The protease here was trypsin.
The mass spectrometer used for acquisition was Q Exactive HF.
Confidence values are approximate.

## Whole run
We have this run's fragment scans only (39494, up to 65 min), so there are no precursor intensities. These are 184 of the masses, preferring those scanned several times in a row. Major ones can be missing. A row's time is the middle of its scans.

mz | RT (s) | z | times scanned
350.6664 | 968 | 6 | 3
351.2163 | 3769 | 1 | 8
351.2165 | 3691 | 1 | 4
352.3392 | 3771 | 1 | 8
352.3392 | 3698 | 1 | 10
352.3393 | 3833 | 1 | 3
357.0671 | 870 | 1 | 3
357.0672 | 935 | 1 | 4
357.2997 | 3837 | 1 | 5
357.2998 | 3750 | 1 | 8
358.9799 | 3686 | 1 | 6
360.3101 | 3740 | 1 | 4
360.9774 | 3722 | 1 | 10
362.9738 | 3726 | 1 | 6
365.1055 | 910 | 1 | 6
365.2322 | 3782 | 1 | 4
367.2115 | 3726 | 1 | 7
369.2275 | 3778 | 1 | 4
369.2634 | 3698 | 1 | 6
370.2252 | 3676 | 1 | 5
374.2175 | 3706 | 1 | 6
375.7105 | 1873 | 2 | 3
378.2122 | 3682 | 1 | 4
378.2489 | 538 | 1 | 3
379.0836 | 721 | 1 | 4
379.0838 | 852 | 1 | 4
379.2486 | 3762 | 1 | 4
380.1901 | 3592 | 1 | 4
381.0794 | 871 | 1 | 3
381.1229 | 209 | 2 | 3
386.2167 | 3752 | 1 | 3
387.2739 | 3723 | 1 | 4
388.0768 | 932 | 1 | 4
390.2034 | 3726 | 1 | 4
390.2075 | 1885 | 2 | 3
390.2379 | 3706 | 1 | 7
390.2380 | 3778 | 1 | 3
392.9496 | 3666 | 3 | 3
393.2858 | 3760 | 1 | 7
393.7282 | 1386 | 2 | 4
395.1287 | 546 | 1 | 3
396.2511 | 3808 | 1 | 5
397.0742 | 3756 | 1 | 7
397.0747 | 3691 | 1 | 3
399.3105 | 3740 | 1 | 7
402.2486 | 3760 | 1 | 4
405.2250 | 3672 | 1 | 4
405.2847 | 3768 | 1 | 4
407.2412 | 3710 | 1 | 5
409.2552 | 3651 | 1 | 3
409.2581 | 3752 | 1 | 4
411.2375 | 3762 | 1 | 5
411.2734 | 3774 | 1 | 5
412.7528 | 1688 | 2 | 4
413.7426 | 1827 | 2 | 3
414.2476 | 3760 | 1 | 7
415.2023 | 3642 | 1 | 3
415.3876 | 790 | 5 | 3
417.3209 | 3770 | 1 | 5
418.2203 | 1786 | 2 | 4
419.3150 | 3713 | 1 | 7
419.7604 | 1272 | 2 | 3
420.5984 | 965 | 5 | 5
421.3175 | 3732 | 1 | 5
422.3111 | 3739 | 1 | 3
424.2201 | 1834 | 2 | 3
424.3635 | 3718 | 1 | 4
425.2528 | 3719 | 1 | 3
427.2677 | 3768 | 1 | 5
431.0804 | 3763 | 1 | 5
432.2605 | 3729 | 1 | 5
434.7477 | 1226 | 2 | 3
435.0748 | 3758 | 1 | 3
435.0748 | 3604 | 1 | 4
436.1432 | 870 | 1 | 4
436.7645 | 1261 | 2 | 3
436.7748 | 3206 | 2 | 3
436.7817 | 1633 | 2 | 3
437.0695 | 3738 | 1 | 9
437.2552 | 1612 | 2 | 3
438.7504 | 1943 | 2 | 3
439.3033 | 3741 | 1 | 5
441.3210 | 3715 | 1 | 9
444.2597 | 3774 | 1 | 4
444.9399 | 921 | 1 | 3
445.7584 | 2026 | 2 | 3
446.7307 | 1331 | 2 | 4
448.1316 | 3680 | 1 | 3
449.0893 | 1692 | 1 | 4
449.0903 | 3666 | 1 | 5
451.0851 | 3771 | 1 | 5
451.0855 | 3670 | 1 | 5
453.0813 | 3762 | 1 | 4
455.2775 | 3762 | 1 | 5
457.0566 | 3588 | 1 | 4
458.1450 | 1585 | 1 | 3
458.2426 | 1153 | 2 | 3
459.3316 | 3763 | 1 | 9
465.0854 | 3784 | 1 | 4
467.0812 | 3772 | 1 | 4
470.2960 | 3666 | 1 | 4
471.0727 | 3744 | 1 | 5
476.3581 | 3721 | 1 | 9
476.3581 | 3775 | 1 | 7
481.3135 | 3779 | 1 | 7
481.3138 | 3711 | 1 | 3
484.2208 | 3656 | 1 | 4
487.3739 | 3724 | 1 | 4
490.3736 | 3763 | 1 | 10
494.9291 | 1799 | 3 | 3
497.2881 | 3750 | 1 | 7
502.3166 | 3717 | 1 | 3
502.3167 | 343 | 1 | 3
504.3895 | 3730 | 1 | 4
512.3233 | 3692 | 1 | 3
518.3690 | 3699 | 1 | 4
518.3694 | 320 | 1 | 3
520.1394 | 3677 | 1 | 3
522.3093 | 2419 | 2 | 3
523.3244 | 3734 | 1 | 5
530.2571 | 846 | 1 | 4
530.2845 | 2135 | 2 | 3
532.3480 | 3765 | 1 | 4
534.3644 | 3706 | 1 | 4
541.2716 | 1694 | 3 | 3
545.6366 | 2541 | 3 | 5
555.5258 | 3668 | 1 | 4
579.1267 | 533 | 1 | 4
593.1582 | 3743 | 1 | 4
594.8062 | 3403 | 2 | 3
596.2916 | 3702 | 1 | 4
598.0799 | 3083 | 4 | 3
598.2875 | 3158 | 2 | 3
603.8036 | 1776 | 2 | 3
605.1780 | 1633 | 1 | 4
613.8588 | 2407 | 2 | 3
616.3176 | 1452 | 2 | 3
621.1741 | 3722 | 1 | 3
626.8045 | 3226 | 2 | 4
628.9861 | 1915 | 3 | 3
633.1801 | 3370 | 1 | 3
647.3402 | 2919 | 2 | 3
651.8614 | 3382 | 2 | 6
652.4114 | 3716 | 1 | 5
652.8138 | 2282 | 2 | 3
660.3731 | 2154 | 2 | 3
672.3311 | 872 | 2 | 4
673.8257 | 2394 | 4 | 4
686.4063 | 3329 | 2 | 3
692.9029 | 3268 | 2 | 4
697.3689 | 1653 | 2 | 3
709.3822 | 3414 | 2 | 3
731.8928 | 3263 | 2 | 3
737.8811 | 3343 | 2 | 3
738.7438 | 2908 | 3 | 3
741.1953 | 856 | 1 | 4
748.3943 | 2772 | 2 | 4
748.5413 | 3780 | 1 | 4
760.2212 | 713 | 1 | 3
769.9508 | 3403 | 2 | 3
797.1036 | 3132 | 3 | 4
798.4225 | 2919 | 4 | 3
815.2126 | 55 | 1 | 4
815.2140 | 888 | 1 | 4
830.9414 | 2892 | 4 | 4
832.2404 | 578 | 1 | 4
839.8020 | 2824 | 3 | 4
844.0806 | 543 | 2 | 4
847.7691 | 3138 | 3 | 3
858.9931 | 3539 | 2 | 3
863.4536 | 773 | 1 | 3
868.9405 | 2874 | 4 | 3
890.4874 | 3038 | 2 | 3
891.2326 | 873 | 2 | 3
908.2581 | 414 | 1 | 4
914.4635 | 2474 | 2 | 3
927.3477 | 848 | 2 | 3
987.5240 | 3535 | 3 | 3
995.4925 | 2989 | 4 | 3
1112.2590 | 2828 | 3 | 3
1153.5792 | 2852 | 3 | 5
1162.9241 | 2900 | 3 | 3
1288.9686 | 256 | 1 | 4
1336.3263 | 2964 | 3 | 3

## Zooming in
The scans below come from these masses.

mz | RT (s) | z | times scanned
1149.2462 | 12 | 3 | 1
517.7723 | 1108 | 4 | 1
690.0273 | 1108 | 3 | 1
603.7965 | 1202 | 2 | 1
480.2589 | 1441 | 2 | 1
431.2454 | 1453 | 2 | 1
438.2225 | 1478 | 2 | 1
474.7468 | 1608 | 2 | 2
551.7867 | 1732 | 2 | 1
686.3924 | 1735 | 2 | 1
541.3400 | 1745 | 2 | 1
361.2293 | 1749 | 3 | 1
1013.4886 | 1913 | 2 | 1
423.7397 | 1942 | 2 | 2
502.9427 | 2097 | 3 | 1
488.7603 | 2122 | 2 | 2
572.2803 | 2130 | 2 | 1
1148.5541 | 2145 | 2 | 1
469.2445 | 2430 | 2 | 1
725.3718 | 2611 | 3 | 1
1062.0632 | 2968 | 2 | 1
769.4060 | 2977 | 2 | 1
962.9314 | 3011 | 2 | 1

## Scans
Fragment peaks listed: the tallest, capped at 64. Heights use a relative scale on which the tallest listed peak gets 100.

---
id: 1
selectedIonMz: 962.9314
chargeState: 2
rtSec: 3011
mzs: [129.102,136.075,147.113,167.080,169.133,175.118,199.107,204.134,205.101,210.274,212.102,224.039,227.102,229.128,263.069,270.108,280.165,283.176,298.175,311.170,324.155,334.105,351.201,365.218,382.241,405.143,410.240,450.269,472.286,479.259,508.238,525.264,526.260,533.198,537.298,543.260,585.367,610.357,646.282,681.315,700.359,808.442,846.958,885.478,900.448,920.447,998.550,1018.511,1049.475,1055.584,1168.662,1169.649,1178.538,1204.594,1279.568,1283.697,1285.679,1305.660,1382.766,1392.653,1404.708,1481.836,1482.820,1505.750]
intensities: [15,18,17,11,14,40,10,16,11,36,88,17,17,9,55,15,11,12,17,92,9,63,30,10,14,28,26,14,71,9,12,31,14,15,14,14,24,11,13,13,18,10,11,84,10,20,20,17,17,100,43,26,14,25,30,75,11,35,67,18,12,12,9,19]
Sequence: M[+15.9949]DAAQLTEEGYYSVFGK
Chance of being right: 0.99
Peaks accounted for: 129.10: y1-H2O | 136.08: imm(Y) | 147.11: y1 | 204.13: y2 | 263.07: b2 | 270.11: b3-CH4SO | 334.11: b3 | 351.20: y3 | 405.14: b4 | 450.27: y4 | 533.20: b5 | 537.30: y5 | 646.28: b6 | 700.36: y6 | 920.45: y8 | 1049.48: y9 | 1178.54: y10 | 1279.57: y11 | 1392.65: y12
Likely also present: MTPNVVDLGIGNELPTVR/2 at m/z 963.01, with 175.12: y1 | 472.29: y4 | 543.26: b5 | 585.37: y5 | 885.48: y8 | 1055.58: y10 | 1168.66: y11 | 1283.70: y12

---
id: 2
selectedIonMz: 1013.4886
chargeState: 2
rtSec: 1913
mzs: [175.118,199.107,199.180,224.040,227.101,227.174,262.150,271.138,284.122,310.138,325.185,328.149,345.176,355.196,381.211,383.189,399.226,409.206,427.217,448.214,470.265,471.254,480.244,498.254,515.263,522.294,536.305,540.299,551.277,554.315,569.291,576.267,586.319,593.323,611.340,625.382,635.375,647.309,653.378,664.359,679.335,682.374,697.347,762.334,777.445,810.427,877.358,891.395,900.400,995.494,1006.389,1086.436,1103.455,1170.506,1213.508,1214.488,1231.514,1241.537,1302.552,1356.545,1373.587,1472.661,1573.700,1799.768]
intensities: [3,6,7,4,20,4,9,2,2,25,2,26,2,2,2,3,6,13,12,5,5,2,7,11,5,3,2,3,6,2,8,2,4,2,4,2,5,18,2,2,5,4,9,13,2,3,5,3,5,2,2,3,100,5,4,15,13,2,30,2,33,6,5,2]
Sequence: LLPETVAAQPEDDAQGESR
Chance of being right: 0.99
Peaks accounted for: 175.12: y1 | 199.11: internal PE-CO | 199.18: a2 | 227.10: internal PE | 227.17: b2 | 262.15: y2 | 271.14: internal AAQ | 310.14: internal PET-H2O | 328.15: internal PET | 427.22: internal PETV | 448.21: y4 | 498.25: internal PETVA | 536.31: b5-H2O | 554.32: b5 | 569.29: internal PETVAA | 576.27: y5 | 635.38: b6-H2O | 647.31: y6 | 653.38: b6 | 762.33: y7 | 777.45: b8-H2O | 877.36: y8 | 891.40: y17-H2O^2 | 900.40: y17^2 | 1086.44: y10-NH3 | 1103.46: y10 | 1213.51: y11-H2O | 1214.49: y11-NH3 | 1231.51: y11 | 1302.55: y12 | 1373.59: y13 | 1472.66: y14 | 1573.70: y15

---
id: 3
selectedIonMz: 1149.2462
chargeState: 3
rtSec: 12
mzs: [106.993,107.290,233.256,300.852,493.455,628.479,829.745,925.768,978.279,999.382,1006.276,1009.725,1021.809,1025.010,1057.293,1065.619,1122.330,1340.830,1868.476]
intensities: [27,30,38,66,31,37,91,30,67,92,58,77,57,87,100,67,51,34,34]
Sequence: no reliable match

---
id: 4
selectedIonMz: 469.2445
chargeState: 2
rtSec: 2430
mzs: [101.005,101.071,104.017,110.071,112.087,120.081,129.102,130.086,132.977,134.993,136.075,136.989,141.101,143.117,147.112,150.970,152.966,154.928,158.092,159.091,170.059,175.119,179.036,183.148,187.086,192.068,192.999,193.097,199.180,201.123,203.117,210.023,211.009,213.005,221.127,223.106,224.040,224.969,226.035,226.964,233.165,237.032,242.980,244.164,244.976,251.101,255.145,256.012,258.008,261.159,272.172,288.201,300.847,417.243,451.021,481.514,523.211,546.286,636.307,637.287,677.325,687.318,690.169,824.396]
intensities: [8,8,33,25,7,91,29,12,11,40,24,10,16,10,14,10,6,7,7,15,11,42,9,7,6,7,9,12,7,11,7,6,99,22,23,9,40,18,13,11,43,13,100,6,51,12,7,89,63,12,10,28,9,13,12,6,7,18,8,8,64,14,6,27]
Sequence: LFMEELR
Chance of being right: 0.50
Alternative assignments: IFMEEIR, probability 0.50
Fragments explained for the leading candidate: 112.09: imm(R-NH3) | 120.08: imm(F) | 158.09: y1-NH3 | 175.12: y1 | 233.17: a2 | 261.16: b2 | 288.20: y2 | 417.24: y3 | 546.29: y4 | 677.33: y5 | 824.40: y6

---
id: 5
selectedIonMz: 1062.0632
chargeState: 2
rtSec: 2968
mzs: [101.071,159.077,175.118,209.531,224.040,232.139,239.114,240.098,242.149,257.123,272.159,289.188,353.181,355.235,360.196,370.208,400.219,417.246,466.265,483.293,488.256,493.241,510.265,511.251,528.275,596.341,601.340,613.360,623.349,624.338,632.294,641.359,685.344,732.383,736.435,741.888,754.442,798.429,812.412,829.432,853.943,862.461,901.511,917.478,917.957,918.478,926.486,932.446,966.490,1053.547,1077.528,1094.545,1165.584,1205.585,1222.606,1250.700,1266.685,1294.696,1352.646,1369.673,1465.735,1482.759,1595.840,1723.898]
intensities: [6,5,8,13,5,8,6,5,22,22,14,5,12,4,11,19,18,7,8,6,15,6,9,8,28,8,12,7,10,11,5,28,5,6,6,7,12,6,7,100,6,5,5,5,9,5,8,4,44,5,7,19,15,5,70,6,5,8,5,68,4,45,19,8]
Sequence: SAIQQLLFGAQHPMLQQGR
Chance of being right: 0.99
Peaks accounted for: 101.07: imm(Q) | 159.08: b2 | 175.12: y1 | 232.14: y2 | 242.15: internal IQ | 257.12: internal QQ | 272.16: b3 | 355.24: internal QLL | 360.20: y3 | 370.21: internal IQQ | 400.22: b4 | 483.29: internal IQQL | 488.26: y4 | 510.27: b5-H2O | 511.25: b5-NH3 | 528.28: b5 | 601.34: y5 | 613.36: a6 | 623.35: b6-H2O | 624.34: b6-NH3 | 641.36: b6 | 685.34: y12^2 | 732.38: y6 | 736.44: b7-H2O | 741.89: y13^2 | 754.44: b7 | 798.43: y14^2 | 812.41: y7-NH3 | 829.43: y7 | 853.94: y15-NH3^2 | 862.46: y15^2 | 901.51: b8 | 926.49: y16^2 | 966.49: y8 | 1053.55: precursor-NH3^2 | 1077.53: y9-NH3 | 1094.55: y9 | 1165.58: y10 | 1205.59: y11-NH3 | 1222.61: y11 | 1266.69: a12 | 1294.70: b12 | 1352.65: y12-NH3 | 1369.67: y12 | 1465.74: y13-NH3 | 1482.76: y13 | 1595.84: y14 | 1723.90: y15

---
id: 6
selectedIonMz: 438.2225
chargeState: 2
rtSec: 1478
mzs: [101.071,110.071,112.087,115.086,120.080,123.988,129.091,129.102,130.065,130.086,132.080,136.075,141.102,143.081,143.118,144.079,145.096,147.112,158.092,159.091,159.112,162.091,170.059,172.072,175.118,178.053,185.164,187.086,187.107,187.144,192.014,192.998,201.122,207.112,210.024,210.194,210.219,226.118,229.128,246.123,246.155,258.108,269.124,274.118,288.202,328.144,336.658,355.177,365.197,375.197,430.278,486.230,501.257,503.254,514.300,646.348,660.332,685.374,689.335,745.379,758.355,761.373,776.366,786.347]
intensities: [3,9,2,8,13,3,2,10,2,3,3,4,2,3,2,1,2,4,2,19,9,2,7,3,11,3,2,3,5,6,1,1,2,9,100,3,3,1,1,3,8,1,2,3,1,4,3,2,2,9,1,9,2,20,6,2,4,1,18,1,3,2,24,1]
Sequence: VSWQEAR
Chance of being right: 0.99
Peaks accounted for: 101.07: imm(Q) | 112.09: imm(R-NH3) | 158.09: y1-NH3 | 159.09: imm(W) | 159.11: a2 | 175.12: y1 | 187.11: b2 | 229.13: y2-NH3 | 246.16: y2 | 336.66: y5-NH3^2 | 355.18: b3-H2O | 375.20: y3 | 486.23: y4-NH3 | 503.25: y4 | 689.34: y5 | 758.36: y6-H2O | 776.37: y6

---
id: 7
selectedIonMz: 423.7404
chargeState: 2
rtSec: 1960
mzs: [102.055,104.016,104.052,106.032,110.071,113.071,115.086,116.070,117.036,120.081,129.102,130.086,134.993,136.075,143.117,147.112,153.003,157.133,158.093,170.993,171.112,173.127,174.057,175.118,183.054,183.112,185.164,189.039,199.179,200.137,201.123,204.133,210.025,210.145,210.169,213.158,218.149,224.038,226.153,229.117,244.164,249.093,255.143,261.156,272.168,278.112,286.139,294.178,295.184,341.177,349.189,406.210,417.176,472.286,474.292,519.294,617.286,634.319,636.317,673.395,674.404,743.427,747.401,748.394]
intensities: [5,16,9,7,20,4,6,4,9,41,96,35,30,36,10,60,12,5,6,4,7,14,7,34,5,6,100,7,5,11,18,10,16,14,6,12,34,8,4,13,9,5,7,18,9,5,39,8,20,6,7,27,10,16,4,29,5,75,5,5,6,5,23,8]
Sequence: VIDLGMAK
Chance of being right: 0.99
Peaks accounted for: 104.05: imm(M) | 129.10: y1-H2O | 130.09: y1-NH3 | 147.11: y1 | 185.16: a2 | 200.14: y2-H2O | 201.12: y2-NH3 | 213.16: b2 | 218.15: y2 | 286.14: internal DLG | 349.19: y3 | 406.21: y4 | 417.18: internal DLGM | 519.29: y5 | 634.32: y6 | 747.40: y7

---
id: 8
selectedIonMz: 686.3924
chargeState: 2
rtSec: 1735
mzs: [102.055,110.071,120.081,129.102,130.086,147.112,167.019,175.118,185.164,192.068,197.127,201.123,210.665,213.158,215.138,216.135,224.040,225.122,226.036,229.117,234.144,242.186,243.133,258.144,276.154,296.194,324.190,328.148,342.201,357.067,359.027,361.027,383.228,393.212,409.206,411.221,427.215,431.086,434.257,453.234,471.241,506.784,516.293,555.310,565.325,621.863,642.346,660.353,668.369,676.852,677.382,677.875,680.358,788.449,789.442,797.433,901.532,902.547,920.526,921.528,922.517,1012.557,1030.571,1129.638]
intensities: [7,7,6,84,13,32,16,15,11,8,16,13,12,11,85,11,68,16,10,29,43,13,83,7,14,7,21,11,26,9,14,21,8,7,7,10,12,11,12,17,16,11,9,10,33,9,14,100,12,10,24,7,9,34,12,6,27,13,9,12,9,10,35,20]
Sequence: ELVELKPETVSK
Chance of being right: 0.99
Peaks accounted for: 102.06: a1 | 129.10: y1-H2O | 130.09: y1-NH3 | 147.11: y1 | 185.16: internal LV-CO | 201.12: internal TV | 213.16: internal LV | 215.14: a2 | 216.14: y2-H2O | 225.12: b2-H2O | 229.12: internal VE | 234.14: y2 | 242.19: internal LK | 243.13: b2 | 324.19: b3-H2O | 328.15: internal PET | 342.20: b3 | 427.22: internal PETV | 434.26: y4 | 453.23: b4-H2O | 471.24: b4 | 506.78: y9-H2O^2 | 565.33: y10^2 | 621.86: y11^2 | 642.35: y6-H2O | 660.35: y6 | 677.38: precursor-H2O^2 | 677.88: precursor-NH3^2 | 788.45: y7 | 901.53: y8 | 1012.56: y9-H2O | 1030.57: y9 | 1129.64: y10

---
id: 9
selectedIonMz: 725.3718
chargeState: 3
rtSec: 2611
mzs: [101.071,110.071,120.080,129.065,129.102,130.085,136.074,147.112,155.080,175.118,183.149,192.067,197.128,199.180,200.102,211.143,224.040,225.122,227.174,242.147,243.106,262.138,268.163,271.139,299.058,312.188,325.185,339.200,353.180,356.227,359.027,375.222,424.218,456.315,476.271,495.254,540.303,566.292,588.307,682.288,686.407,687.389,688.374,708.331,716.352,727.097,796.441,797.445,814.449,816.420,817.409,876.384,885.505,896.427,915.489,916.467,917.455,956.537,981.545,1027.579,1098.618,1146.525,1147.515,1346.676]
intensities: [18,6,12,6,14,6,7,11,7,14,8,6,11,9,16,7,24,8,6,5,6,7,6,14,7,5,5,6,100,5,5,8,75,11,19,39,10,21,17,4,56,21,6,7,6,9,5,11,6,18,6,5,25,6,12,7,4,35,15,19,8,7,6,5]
Sequence: unassigned

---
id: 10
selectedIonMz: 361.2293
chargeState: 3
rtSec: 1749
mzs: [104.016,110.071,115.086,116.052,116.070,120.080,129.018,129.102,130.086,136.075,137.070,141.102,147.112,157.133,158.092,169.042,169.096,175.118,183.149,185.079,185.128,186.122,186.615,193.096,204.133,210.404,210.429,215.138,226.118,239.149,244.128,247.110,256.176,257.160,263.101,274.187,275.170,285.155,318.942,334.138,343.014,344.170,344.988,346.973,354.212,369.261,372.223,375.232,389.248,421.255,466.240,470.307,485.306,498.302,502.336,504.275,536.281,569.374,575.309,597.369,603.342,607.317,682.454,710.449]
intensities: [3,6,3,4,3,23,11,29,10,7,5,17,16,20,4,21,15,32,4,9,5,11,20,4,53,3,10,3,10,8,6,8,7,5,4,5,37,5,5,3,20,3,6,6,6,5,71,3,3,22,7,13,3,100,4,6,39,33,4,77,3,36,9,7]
Sequence: VRLEVLPAGK
Chance of being right: 0.98
Peaks accounted for: 120.08: b2-NH3^2 | 129.10: y1-H2O | 130.09: y1-NH3 | 141.10: internal PA-CO | 147.11: y1 | 169.10: internal PA | 186.12: y2-H2O | 186.62: y4^2 | 204.13: y2 | 226.12: internal PAG | 239.15: b2-NH3 | 256.18: b2 | 257.16: y3-H2O | 275.17: y3 | 354.21: y4-H2O | 369.26: b3 | 372.22: y4 | 470.31: a4 | 485.31: y5 | 498.30: b4 | 569.37: a5 | 597.37: b5 | 682.45: a6 | 710.45: b6

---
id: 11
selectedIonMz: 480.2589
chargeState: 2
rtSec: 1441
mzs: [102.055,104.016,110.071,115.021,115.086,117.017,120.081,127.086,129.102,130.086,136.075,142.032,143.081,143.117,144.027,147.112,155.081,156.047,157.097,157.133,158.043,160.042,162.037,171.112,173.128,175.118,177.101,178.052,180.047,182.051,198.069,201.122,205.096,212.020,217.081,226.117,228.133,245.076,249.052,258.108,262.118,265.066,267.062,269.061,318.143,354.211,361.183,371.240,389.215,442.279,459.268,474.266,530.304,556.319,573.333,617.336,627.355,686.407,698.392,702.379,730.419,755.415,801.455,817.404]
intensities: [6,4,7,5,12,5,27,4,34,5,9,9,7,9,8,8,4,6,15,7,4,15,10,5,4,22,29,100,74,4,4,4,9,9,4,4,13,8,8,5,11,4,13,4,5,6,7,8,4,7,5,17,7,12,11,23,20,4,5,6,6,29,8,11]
Sequence: GFGAANAPVR
Chance of being right: 0.90
Peaks accounted for: 120.08: imm(F) | 175.12: y1 | 177.10: a2 | 205.10: b2 | 262.12: b3 | 354.21: y3-NH3 | 371.24: y3 | 442.28: y4 | 556.32: y5 | 627.36: y6 | 698.39: y7 | 755.42: y8
Likely also present: GVALSAGVQR/2 at m/z 479.28, with 157.10: b2 | 228.13: b3 | 459.27: y4 | 530.30: y5 | 617.34: y6 | 730.42: y7 | 801.46: y8

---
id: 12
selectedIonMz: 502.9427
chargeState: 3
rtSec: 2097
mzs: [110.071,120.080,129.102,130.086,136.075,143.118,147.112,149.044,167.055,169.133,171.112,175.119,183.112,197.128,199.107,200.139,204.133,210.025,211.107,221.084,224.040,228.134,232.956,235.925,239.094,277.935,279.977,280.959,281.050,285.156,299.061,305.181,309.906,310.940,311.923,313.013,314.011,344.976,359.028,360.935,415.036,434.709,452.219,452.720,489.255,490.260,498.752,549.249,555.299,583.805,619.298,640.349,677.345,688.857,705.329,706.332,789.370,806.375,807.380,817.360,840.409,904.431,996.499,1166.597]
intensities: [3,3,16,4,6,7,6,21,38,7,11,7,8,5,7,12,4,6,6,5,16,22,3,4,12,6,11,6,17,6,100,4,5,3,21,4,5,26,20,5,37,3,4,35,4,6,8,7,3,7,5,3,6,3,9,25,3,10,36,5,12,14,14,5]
Sequence: INLGIGVYKDETGK
Chance of being right: 0.99
Peaks accounted for: 129.10: y1-H2O | 130.09: y1-NH3 | 136.08: imm(Y) | 147.11: y1 | 200.14: a2 | 204.13: y2 | 211.11: b2-NH3 | 228.13: b2 | 305.18: y3 | 498.75: y9^2 | 549.25: y5 | 555.30: y10^2 | 583.81: y11^2 | 640.35: y12^2 | 677.35: y6 | 688.86: y13-NH3^2 | 840.41: y7 | 996.50: y9 | 1166.60: y11

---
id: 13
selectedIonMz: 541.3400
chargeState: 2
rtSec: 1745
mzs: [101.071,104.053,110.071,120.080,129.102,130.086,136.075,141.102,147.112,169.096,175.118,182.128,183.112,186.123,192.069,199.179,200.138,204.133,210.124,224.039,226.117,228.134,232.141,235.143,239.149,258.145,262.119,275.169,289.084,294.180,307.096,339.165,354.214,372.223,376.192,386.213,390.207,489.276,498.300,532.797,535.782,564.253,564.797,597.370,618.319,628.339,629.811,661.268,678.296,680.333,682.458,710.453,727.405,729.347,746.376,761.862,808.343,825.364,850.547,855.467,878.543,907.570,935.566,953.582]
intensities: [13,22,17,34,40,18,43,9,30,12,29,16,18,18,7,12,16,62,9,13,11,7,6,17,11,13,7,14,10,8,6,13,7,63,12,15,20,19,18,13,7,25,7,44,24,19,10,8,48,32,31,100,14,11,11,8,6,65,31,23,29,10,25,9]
Same neutral mass as scan 10, at another charge and at about the same time. Recurring here: scan 10's b4, b5, b6, y1, y2, y3 and y4.
Sequence: VRLEVLPAGK
Chance of being right: 0.90
Peaks accounted for: 129.10: y1-H2O | 130.09: y1-NH3 | 147.11: y1 | 186.12: y2-H2O | 204.13: y2 | 226.12: internal PAG | 239.15: b2-NH3 | 258.15: y3-NH3 | 275.17: y3 | 354.21: y4-H2O | 372.22: y4 | 498.30: b4 | 597.37: b5 | 682.46: a6 | 710.45: b6 | 850.55: a8 | 878.54: b8 | 907.57: a9 | 935.57: b9
Likely also present: QVQVELPNR/2 at m/z 541.80, with 175.12: y1 | 228.13: b2 | 386.21: y3 | 628.34: y5 | 727.41: y6 | 855.47: y7

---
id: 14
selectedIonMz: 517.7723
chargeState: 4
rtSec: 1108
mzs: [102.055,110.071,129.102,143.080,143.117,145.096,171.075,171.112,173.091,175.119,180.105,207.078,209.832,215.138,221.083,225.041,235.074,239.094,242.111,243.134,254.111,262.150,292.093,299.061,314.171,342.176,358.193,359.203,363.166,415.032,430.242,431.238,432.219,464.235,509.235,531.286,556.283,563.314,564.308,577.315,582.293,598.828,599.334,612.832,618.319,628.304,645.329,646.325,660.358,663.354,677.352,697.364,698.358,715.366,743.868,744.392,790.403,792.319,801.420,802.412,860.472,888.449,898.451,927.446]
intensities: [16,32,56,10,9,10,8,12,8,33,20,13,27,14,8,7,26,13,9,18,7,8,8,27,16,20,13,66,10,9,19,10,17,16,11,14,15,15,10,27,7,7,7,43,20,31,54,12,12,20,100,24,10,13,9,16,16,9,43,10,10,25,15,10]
Sequence: LEALHHRPAGAAEPTSAPSR
Chance of being right: 0.99
Peaks accounted for: 102.06: imm(E) | 110.07: imm(H) | 143.08: internal AA | 175.12: y1 | 180.11: y3^2 | 215.14: a2 | 243.13: b2 | 262.15: y2 | 314.17: b3 | 342.18: y3-NH3 | 358.19: y7^2 | 359.20: y3 | 430.24: y4 | 564.31: b5 | 577.32: b11^2 | 612.83: b12^2 | 618.32: y6 | 677.35: b13^2 | 697.36: y7-H2O | 715.37: y7 | 743.87: y15-H2O^2
Likely also present: M[+15.9949]SGVNVQER/2 at m/z 518.25, with 235.07: b2 | 432.22: y3 | 531.29: y4 | 645.33: y5 | 801.42: y7 | 888.45: y8

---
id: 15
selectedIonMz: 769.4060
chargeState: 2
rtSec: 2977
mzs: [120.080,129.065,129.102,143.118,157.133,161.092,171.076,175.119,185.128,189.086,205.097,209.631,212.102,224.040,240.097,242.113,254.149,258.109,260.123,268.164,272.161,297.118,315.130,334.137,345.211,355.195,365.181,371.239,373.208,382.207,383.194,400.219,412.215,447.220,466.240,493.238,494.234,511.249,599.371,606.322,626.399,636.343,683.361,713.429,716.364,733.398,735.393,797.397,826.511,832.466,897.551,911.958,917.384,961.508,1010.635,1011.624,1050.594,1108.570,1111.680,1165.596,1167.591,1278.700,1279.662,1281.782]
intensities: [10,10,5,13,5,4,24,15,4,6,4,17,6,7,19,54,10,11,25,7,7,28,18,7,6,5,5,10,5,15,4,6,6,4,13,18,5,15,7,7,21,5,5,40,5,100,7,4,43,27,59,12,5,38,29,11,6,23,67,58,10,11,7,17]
Sequence: TSALGFEVPGIYAGR
Chance of being right: 0.99
Peaks accounted for: 120.08: imm(F) | 129.07: internal AG | 157.13: internal AL-CO | 161.09: a2 | 171.08: b2-H2O | 175.12: y1 | 185.13: internal AL | 189.09: b2 | 205.10: internal GF | 242.11: b3-H2O | 254.15: internal VPG | 260.12: b3 | 268.16: internal PGI | 272.16: internal SAL | 334.14: internal GFE | 345.21: a4 | 355.20: b4-H2O | 373.21: b4 | 383.19: internal EVPG | 412.22: b5-H2O | 447.22: internal LGFE | 466.24: y4 | 636.34: y6 | 733.40: y7 | 832.47: y8 | 961.51: y9 | 1108.57: y10 | 1165.60: y11
Likely also present: EQGITLALSPVALAR/2 at m/z 769.95, with 258.11: b2 | 315.13: b3 | 626.40: y6 | 713.43: y7 | 826.51: y8 | 897.55: y9 | 1010.64: y10 | 1111.68: y11 | 1281.78: y13

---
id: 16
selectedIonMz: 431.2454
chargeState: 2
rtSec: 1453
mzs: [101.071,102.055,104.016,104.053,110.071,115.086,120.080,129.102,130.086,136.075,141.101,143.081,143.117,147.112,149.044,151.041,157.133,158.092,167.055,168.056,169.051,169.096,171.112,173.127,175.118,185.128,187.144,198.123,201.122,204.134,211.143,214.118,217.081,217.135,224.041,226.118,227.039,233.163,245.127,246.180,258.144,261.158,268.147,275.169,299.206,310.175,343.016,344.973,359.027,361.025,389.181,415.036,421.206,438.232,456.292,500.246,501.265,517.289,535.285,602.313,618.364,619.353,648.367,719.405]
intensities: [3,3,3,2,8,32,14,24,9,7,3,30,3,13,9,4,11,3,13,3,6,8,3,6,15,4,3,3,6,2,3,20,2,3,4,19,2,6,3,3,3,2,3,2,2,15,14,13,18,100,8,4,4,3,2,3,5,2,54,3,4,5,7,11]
Sequence: AAALPQYK
Chance of being right: 0.99
Peaks accounted for: 101.07: imm(Q) | 115.09: a2 | 129.10: y1-H2O | 130.09: y1-NH3 | 136.08: imm(Y) | 143.08: b2 | 147.11: y1 | 214.12: b3 | 268.15: y4^2 | 310.18: y2 | 389.18: internal PQY | 421.21: y3-NH3 | 438.23: y3 | 535.29: y4 | 648.37: y5 | 719.41: y6

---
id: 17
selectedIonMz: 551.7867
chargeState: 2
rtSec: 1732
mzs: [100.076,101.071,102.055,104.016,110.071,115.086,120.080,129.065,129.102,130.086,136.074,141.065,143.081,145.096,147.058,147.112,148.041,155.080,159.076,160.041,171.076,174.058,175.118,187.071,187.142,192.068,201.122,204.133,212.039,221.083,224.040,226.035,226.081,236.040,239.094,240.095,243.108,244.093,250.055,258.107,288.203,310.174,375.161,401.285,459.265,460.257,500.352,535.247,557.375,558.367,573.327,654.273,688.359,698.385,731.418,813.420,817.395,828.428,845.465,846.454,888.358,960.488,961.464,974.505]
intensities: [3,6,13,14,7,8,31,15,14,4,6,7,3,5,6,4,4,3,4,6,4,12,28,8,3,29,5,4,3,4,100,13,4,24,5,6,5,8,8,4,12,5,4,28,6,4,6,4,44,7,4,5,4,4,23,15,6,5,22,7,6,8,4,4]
Sequence: AGENC[+71.0371]GVLLR
Chance of being right: 0.90
Peaks accounted for: 101.07: a2 | 102.06: imm(E) | 129.07: b2 | 175.12: y1 | 240.10: b3-H2O | 258.11: b3 | 288.20: y2 | 401.29: y3 | 500.35: y4 | 557.38: y5 | 731.42: y6 | 828.43: y7-NH3 | 845.47: y7 | 974.51: y8

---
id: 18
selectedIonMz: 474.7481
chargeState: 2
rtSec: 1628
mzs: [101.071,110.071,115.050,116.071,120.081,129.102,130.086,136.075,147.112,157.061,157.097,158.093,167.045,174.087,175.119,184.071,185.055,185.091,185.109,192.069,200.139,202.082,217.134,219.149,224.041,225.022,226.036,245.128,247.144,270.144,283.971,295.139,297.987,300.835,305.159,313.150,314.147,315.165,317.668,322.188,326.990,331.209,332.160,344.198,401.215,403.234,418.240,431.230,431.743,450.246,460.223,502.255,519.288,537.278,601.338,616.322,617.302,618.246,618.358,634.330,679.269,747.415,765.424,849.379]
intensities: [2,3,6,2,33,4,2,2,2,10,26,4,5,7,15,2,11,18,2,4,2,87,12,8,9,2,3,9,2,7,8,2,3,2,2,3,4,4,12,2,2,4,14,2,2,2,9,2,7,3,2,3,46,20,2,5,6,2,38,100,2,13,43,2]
Sequence: SNLPSQFR
Chance of being right: 0.99
Peaks accounted for: 101.07: imm(Q) | 120.08: imm(F) | 158.09: y1-NH3 | 174.09: a2 | 175.12: y1 | 184.07: b2-H2O | 185.06: b2-NH3 | 202.08: b2 | 295.14: internal PSQ-H2O | 305.16: y2-NH3 | 313.15: internal PSQ | 315.17: b3 | 317.67: y5^2 | 322.19: y2 | 431.23: y7^2 | 450.25: y3 | 537.28: y4 | 616.32: y5-H2O | 617.30: y5-NH3 | 634.33: y5 | 747.42: y6
Likely also present: SPFVTSGVR/2 at m/z 475.26, with 185.09: b2 | 331.21: y3 | 332.16: b3 | 418.24: y4 | 519.29: y5 | 618.36: y6 | 765.42: y7

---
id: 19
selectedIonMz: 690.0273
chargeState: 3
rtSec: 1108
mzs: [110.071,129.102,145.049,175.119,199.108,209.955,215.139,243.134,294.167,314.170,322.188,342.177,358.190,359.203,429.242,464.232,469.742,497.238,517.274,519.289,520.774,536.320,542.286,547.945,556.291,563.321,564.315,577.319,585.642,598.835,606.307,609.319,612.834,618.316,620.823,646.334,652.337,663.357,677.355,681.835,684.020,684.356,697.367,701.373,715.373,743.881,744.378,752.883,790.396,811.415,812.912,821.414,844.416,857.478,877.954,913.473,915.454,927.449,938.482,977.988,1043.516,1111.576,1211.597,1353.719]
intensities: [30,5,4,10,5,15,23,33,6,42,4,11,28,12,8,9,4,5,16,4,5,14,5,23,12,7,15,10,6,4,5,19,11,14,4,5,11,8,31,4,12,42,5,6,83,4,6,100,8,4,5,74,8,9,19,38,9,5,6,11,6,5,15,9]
The same neutral mass as scan 14, in a different charge state and at about the same time. Recurring here: that scan's b11^2, b12^2, b13^2, y1, y3, y6, y7 and y7^2.
Sequence: LEALHHRPAGAAEPTSAPSR
Chance of being right: 0.99
Peaks accounted for: 110.07: imm(H) | 175.12: y1 | 199.11: internal PT | 215.14: a2 | 243.13: b2 | 294.17: internal HR | 314.17: b3 | 322.19: internal ALH | 342.18: y3-NH3 | 358.19: y7^2 | 359.20: y3 | 429.24: b7^2 | 497.24: internal PAGAAE | 517.27: y5 | 536.32: a5 | 564.32: b5 | 577.32: b11^2 | 585.64: y17^3 | 606.31: y13^2 | 609.32: y18^3 | 612.83: b12^2 | 618.32: y6 | 652.34: y19^3 | 677.36: b13^2 | 684.02: precursor-H2O^3 | 684.36: y14^2 | 697.37: y7-H2O | 701.37: b6 | 715.37: y7 | 743.88: y15-H2O^2 | 744.38: y15-NH3^2 | 752.88: y15^2 | 811.42: b16-NH3^2 | 821.41: y16^2 | 844.42: y8 | 857.48: b7 | 877.95: y17^2 | 913.47: y18^2 | 915.45: y9 | 938.48: b19-H2O^2 | 977.99: y19^2 | 1043.52: y11 | 1211.60: y13 | 1353.72: b13

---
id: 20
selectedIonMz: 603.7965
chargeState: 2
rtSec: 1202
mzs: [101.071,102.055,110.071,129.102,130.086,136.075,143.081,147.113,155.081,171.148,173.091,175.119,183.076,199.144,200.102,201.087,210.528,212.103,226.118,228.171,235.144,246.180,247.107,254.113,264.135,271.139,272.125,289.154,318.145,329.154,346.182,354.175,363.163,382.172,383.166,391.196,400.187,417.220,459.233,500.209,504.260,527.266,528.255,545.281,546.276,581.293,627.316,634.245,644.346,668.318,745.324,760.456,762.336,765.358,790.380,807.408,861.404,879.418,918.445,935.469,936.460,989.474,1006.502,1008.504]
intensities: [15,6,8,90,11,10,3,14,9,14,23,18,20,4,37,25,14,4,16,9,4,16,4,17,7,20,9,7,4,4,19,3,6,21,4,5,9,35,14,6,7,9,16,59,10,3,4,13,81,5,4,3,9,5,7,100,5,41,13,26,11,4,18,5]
Sequence: EAAQYVQAGNR
Chance of being right: 0.99
Peaks accounted for: 101.07: imm(Q) | 102.06: a1 | 136.08: imm(Y) | 143.08: internal AA | 173.09: a2 | 175.12: y1 | 183.08: b2-H2O | 200.10: internal AQ | 201.09: b2 | 254.11: b3-H2O | 271.14: internal AAQ | 272.13: b3 | 329.15: y3-NH3 | 346.18: y3 | 363.16: internal AQY | 382.17: b4-H2O | 391.20: internal QYV | 400.19: b4 | 417.22: y4 | 528.26: y5-NH3 | 545.28: y5 | 627.32: y6-NH3 | 644.35: y6 | 790.38: b7 | 807.41: y7 | 861.40: b8 | 918.45: b9 | 935.47: y8 | 989.47: y9-NH3 | 1006.50: y9

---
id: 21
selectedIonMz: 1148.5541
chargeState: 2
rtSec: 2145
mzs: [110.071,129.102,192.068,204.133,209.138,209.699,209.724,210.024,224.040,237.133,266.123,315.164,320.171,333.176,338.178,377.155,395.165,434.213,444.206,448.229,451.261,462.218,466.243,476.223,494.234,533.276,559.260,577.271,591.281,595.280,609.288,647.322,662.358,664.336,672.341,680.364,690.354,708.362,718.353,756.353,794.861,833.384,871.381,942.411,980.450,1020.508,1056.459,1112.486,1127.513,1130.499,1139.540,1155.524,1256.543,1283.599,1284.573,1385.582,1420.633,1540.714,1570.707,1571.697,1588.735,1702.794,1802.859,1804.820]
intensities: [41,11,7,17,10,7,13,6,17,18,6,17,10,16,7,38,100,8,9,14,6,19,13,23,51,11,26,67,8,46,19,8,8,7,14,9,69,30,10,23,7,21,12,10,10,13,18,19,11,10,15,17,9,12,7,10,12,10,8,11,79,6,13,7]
Sequence: EQHVTIPAHQVNADFFEEGK
Chance of being right: 0.99
Peaks accounted for: 110.07: imm(H) | 129.10: y1-H2O | 204.13: y2 | 209.14: internal HV-CO | 237.13: internal HV | 266.12: internal QH | 315.16: y3-H2O | 320.17: internal HVT-H2O | 333.18: y3 | 338.18: internal HVT | 377.16: b3-H2O | 395.17: b3 | 434.21: internal PAHQ | 444.21: y4-H2O | 451.26: internal HVTI | 462.22: y4 | 476.22: b4-H2O | 494.23: b4 | 577.27: b5-H2O | 591.28: y5-H2O | 595.28: b5 | 609.29: y5 | 647.32: internal PAHQVN | 690.35: b6-H2O | 708.36: b6 | 756.35: y6 | 794.86: y14^2 | 871.38: y7 | 942.41: y8 | 1056.46: y9 | 1139.54: precursor-H2O^2 | 1155.52: y10 | 1283.60: y11 | 1420.63: y12 | 1570.71: y14-H2O | 1571.70: y14-NH3 | 1588.74: y14 | 1802.86: y16

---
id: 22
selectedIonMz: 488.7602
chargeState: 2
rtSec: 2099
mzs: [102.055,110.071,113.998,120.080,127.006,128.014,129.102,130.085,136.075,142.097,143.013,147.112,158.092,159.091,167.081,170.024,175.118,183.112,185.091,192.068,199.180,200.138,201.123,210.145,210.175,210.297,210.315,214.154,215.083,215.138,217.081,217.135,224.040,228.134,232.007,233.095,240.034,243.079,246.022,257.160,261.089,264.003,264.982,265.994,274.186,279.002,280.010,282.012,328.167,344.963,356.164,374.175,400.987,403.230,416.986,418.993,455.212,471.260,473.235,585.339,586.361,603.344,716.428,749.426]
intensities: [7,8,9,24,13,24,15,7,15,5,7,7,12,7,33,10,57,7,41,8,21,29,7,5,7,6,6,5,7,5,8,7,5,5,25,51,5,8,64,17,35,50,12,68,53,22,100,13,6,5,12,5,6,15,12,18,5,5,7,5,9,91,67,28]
Sequence: EMLISEVR
Chance of being right: 0.98
Peaks accounted for: 102.06: a1 | 158.09: y1-NH3 | 175.12: y1 | 233.10: a2 | 243.08: b2-H2O | 257.16: y2-NH3 | 261.09: b2 | 274.19: y2 | 356.16: b3-H2O | 374.18: b3 | 403.23: y3 | 473.24: y4-NH3 | 585.34: y5-H2O | 603.34: y5 | 716.43: y6

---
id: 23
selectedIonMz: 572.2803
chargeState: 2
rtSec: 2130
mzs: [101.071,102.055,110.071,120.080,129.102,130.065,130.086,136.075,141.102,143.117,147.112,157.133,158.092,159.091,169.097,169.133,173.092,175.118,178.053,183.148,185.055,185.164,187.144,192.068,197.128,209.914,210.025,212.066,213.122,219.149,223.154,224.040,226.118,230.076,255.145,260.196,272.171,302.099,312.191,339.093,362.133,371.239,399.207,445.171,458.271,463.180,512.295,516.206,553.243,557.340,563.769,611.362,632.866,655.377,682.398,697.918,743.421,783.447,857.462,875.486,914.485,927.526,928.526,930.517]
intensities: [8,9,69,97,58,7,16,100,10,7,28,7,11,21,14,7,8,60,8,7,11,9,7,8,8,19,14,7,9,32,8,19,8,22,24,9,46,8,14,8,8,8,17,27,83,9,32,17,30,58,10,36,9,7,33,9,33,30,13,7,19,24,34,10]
Sequence: DNGNWVSVPR
Chance of being right: 0.99
Peaks accounted for: 158.09: y1-NH3 | 159.09: imm(W) | 175.12: y1 | 212.07: b2-H2O | 230.08: b2 | 255.15: y2-NH3 | 272.17: y2 | 371.24: y3 | 458.27: y4 | 557.34: y5 | 563.77: precursor-NH3^2 | 743.42: y6 | 857.46: y7 | 914.49: y8

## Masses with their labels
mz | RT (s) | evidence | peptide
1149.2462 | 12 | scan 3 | no label
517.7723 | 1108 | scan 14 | LEALHHRPAGAAEPTSAPSR
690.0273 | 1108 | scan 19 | LEALHHRPAGAAEPTSAPSR
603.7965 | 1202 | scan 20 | EAAQYVQAGNR
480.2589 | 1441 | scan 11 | GFGAANAPVR
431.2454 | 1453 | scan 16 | AAALPQYK
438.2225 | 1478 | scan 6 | VSWQEAR
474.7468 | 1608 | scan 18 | SNLPSQFR
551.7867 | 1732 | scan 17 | AGENC[+71.0371]GVLLR
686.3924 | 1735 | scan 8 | ELVELKPETVSK
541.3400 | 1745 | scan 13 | VRLEVLPAGK
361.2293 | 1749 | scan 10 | VRLEVLPAGK
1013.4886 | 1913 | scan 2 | LLPETVAAQPEDDAQGESR
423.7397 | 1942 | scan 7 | VIDLGMAK
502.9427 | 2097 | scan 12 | INLGIGVYKDETGK
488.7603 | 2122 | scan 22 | EMLISEVR
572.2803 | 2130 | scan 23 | DNGNWVSVPR
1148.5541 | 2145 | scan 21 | EQHVTIPAHQVNADFFEEGK
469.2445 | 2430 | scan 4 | LFMEELR (I or L uncertain)
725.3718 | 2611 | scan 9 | no label
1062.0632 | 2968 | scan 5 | SAIQQLLFGAQHPMLQQGR
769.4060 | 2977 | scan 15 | TSALGFEVPGIYAGR
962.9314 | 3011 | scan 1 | M[+15.9949]DAAQLTEEGYYSVFGK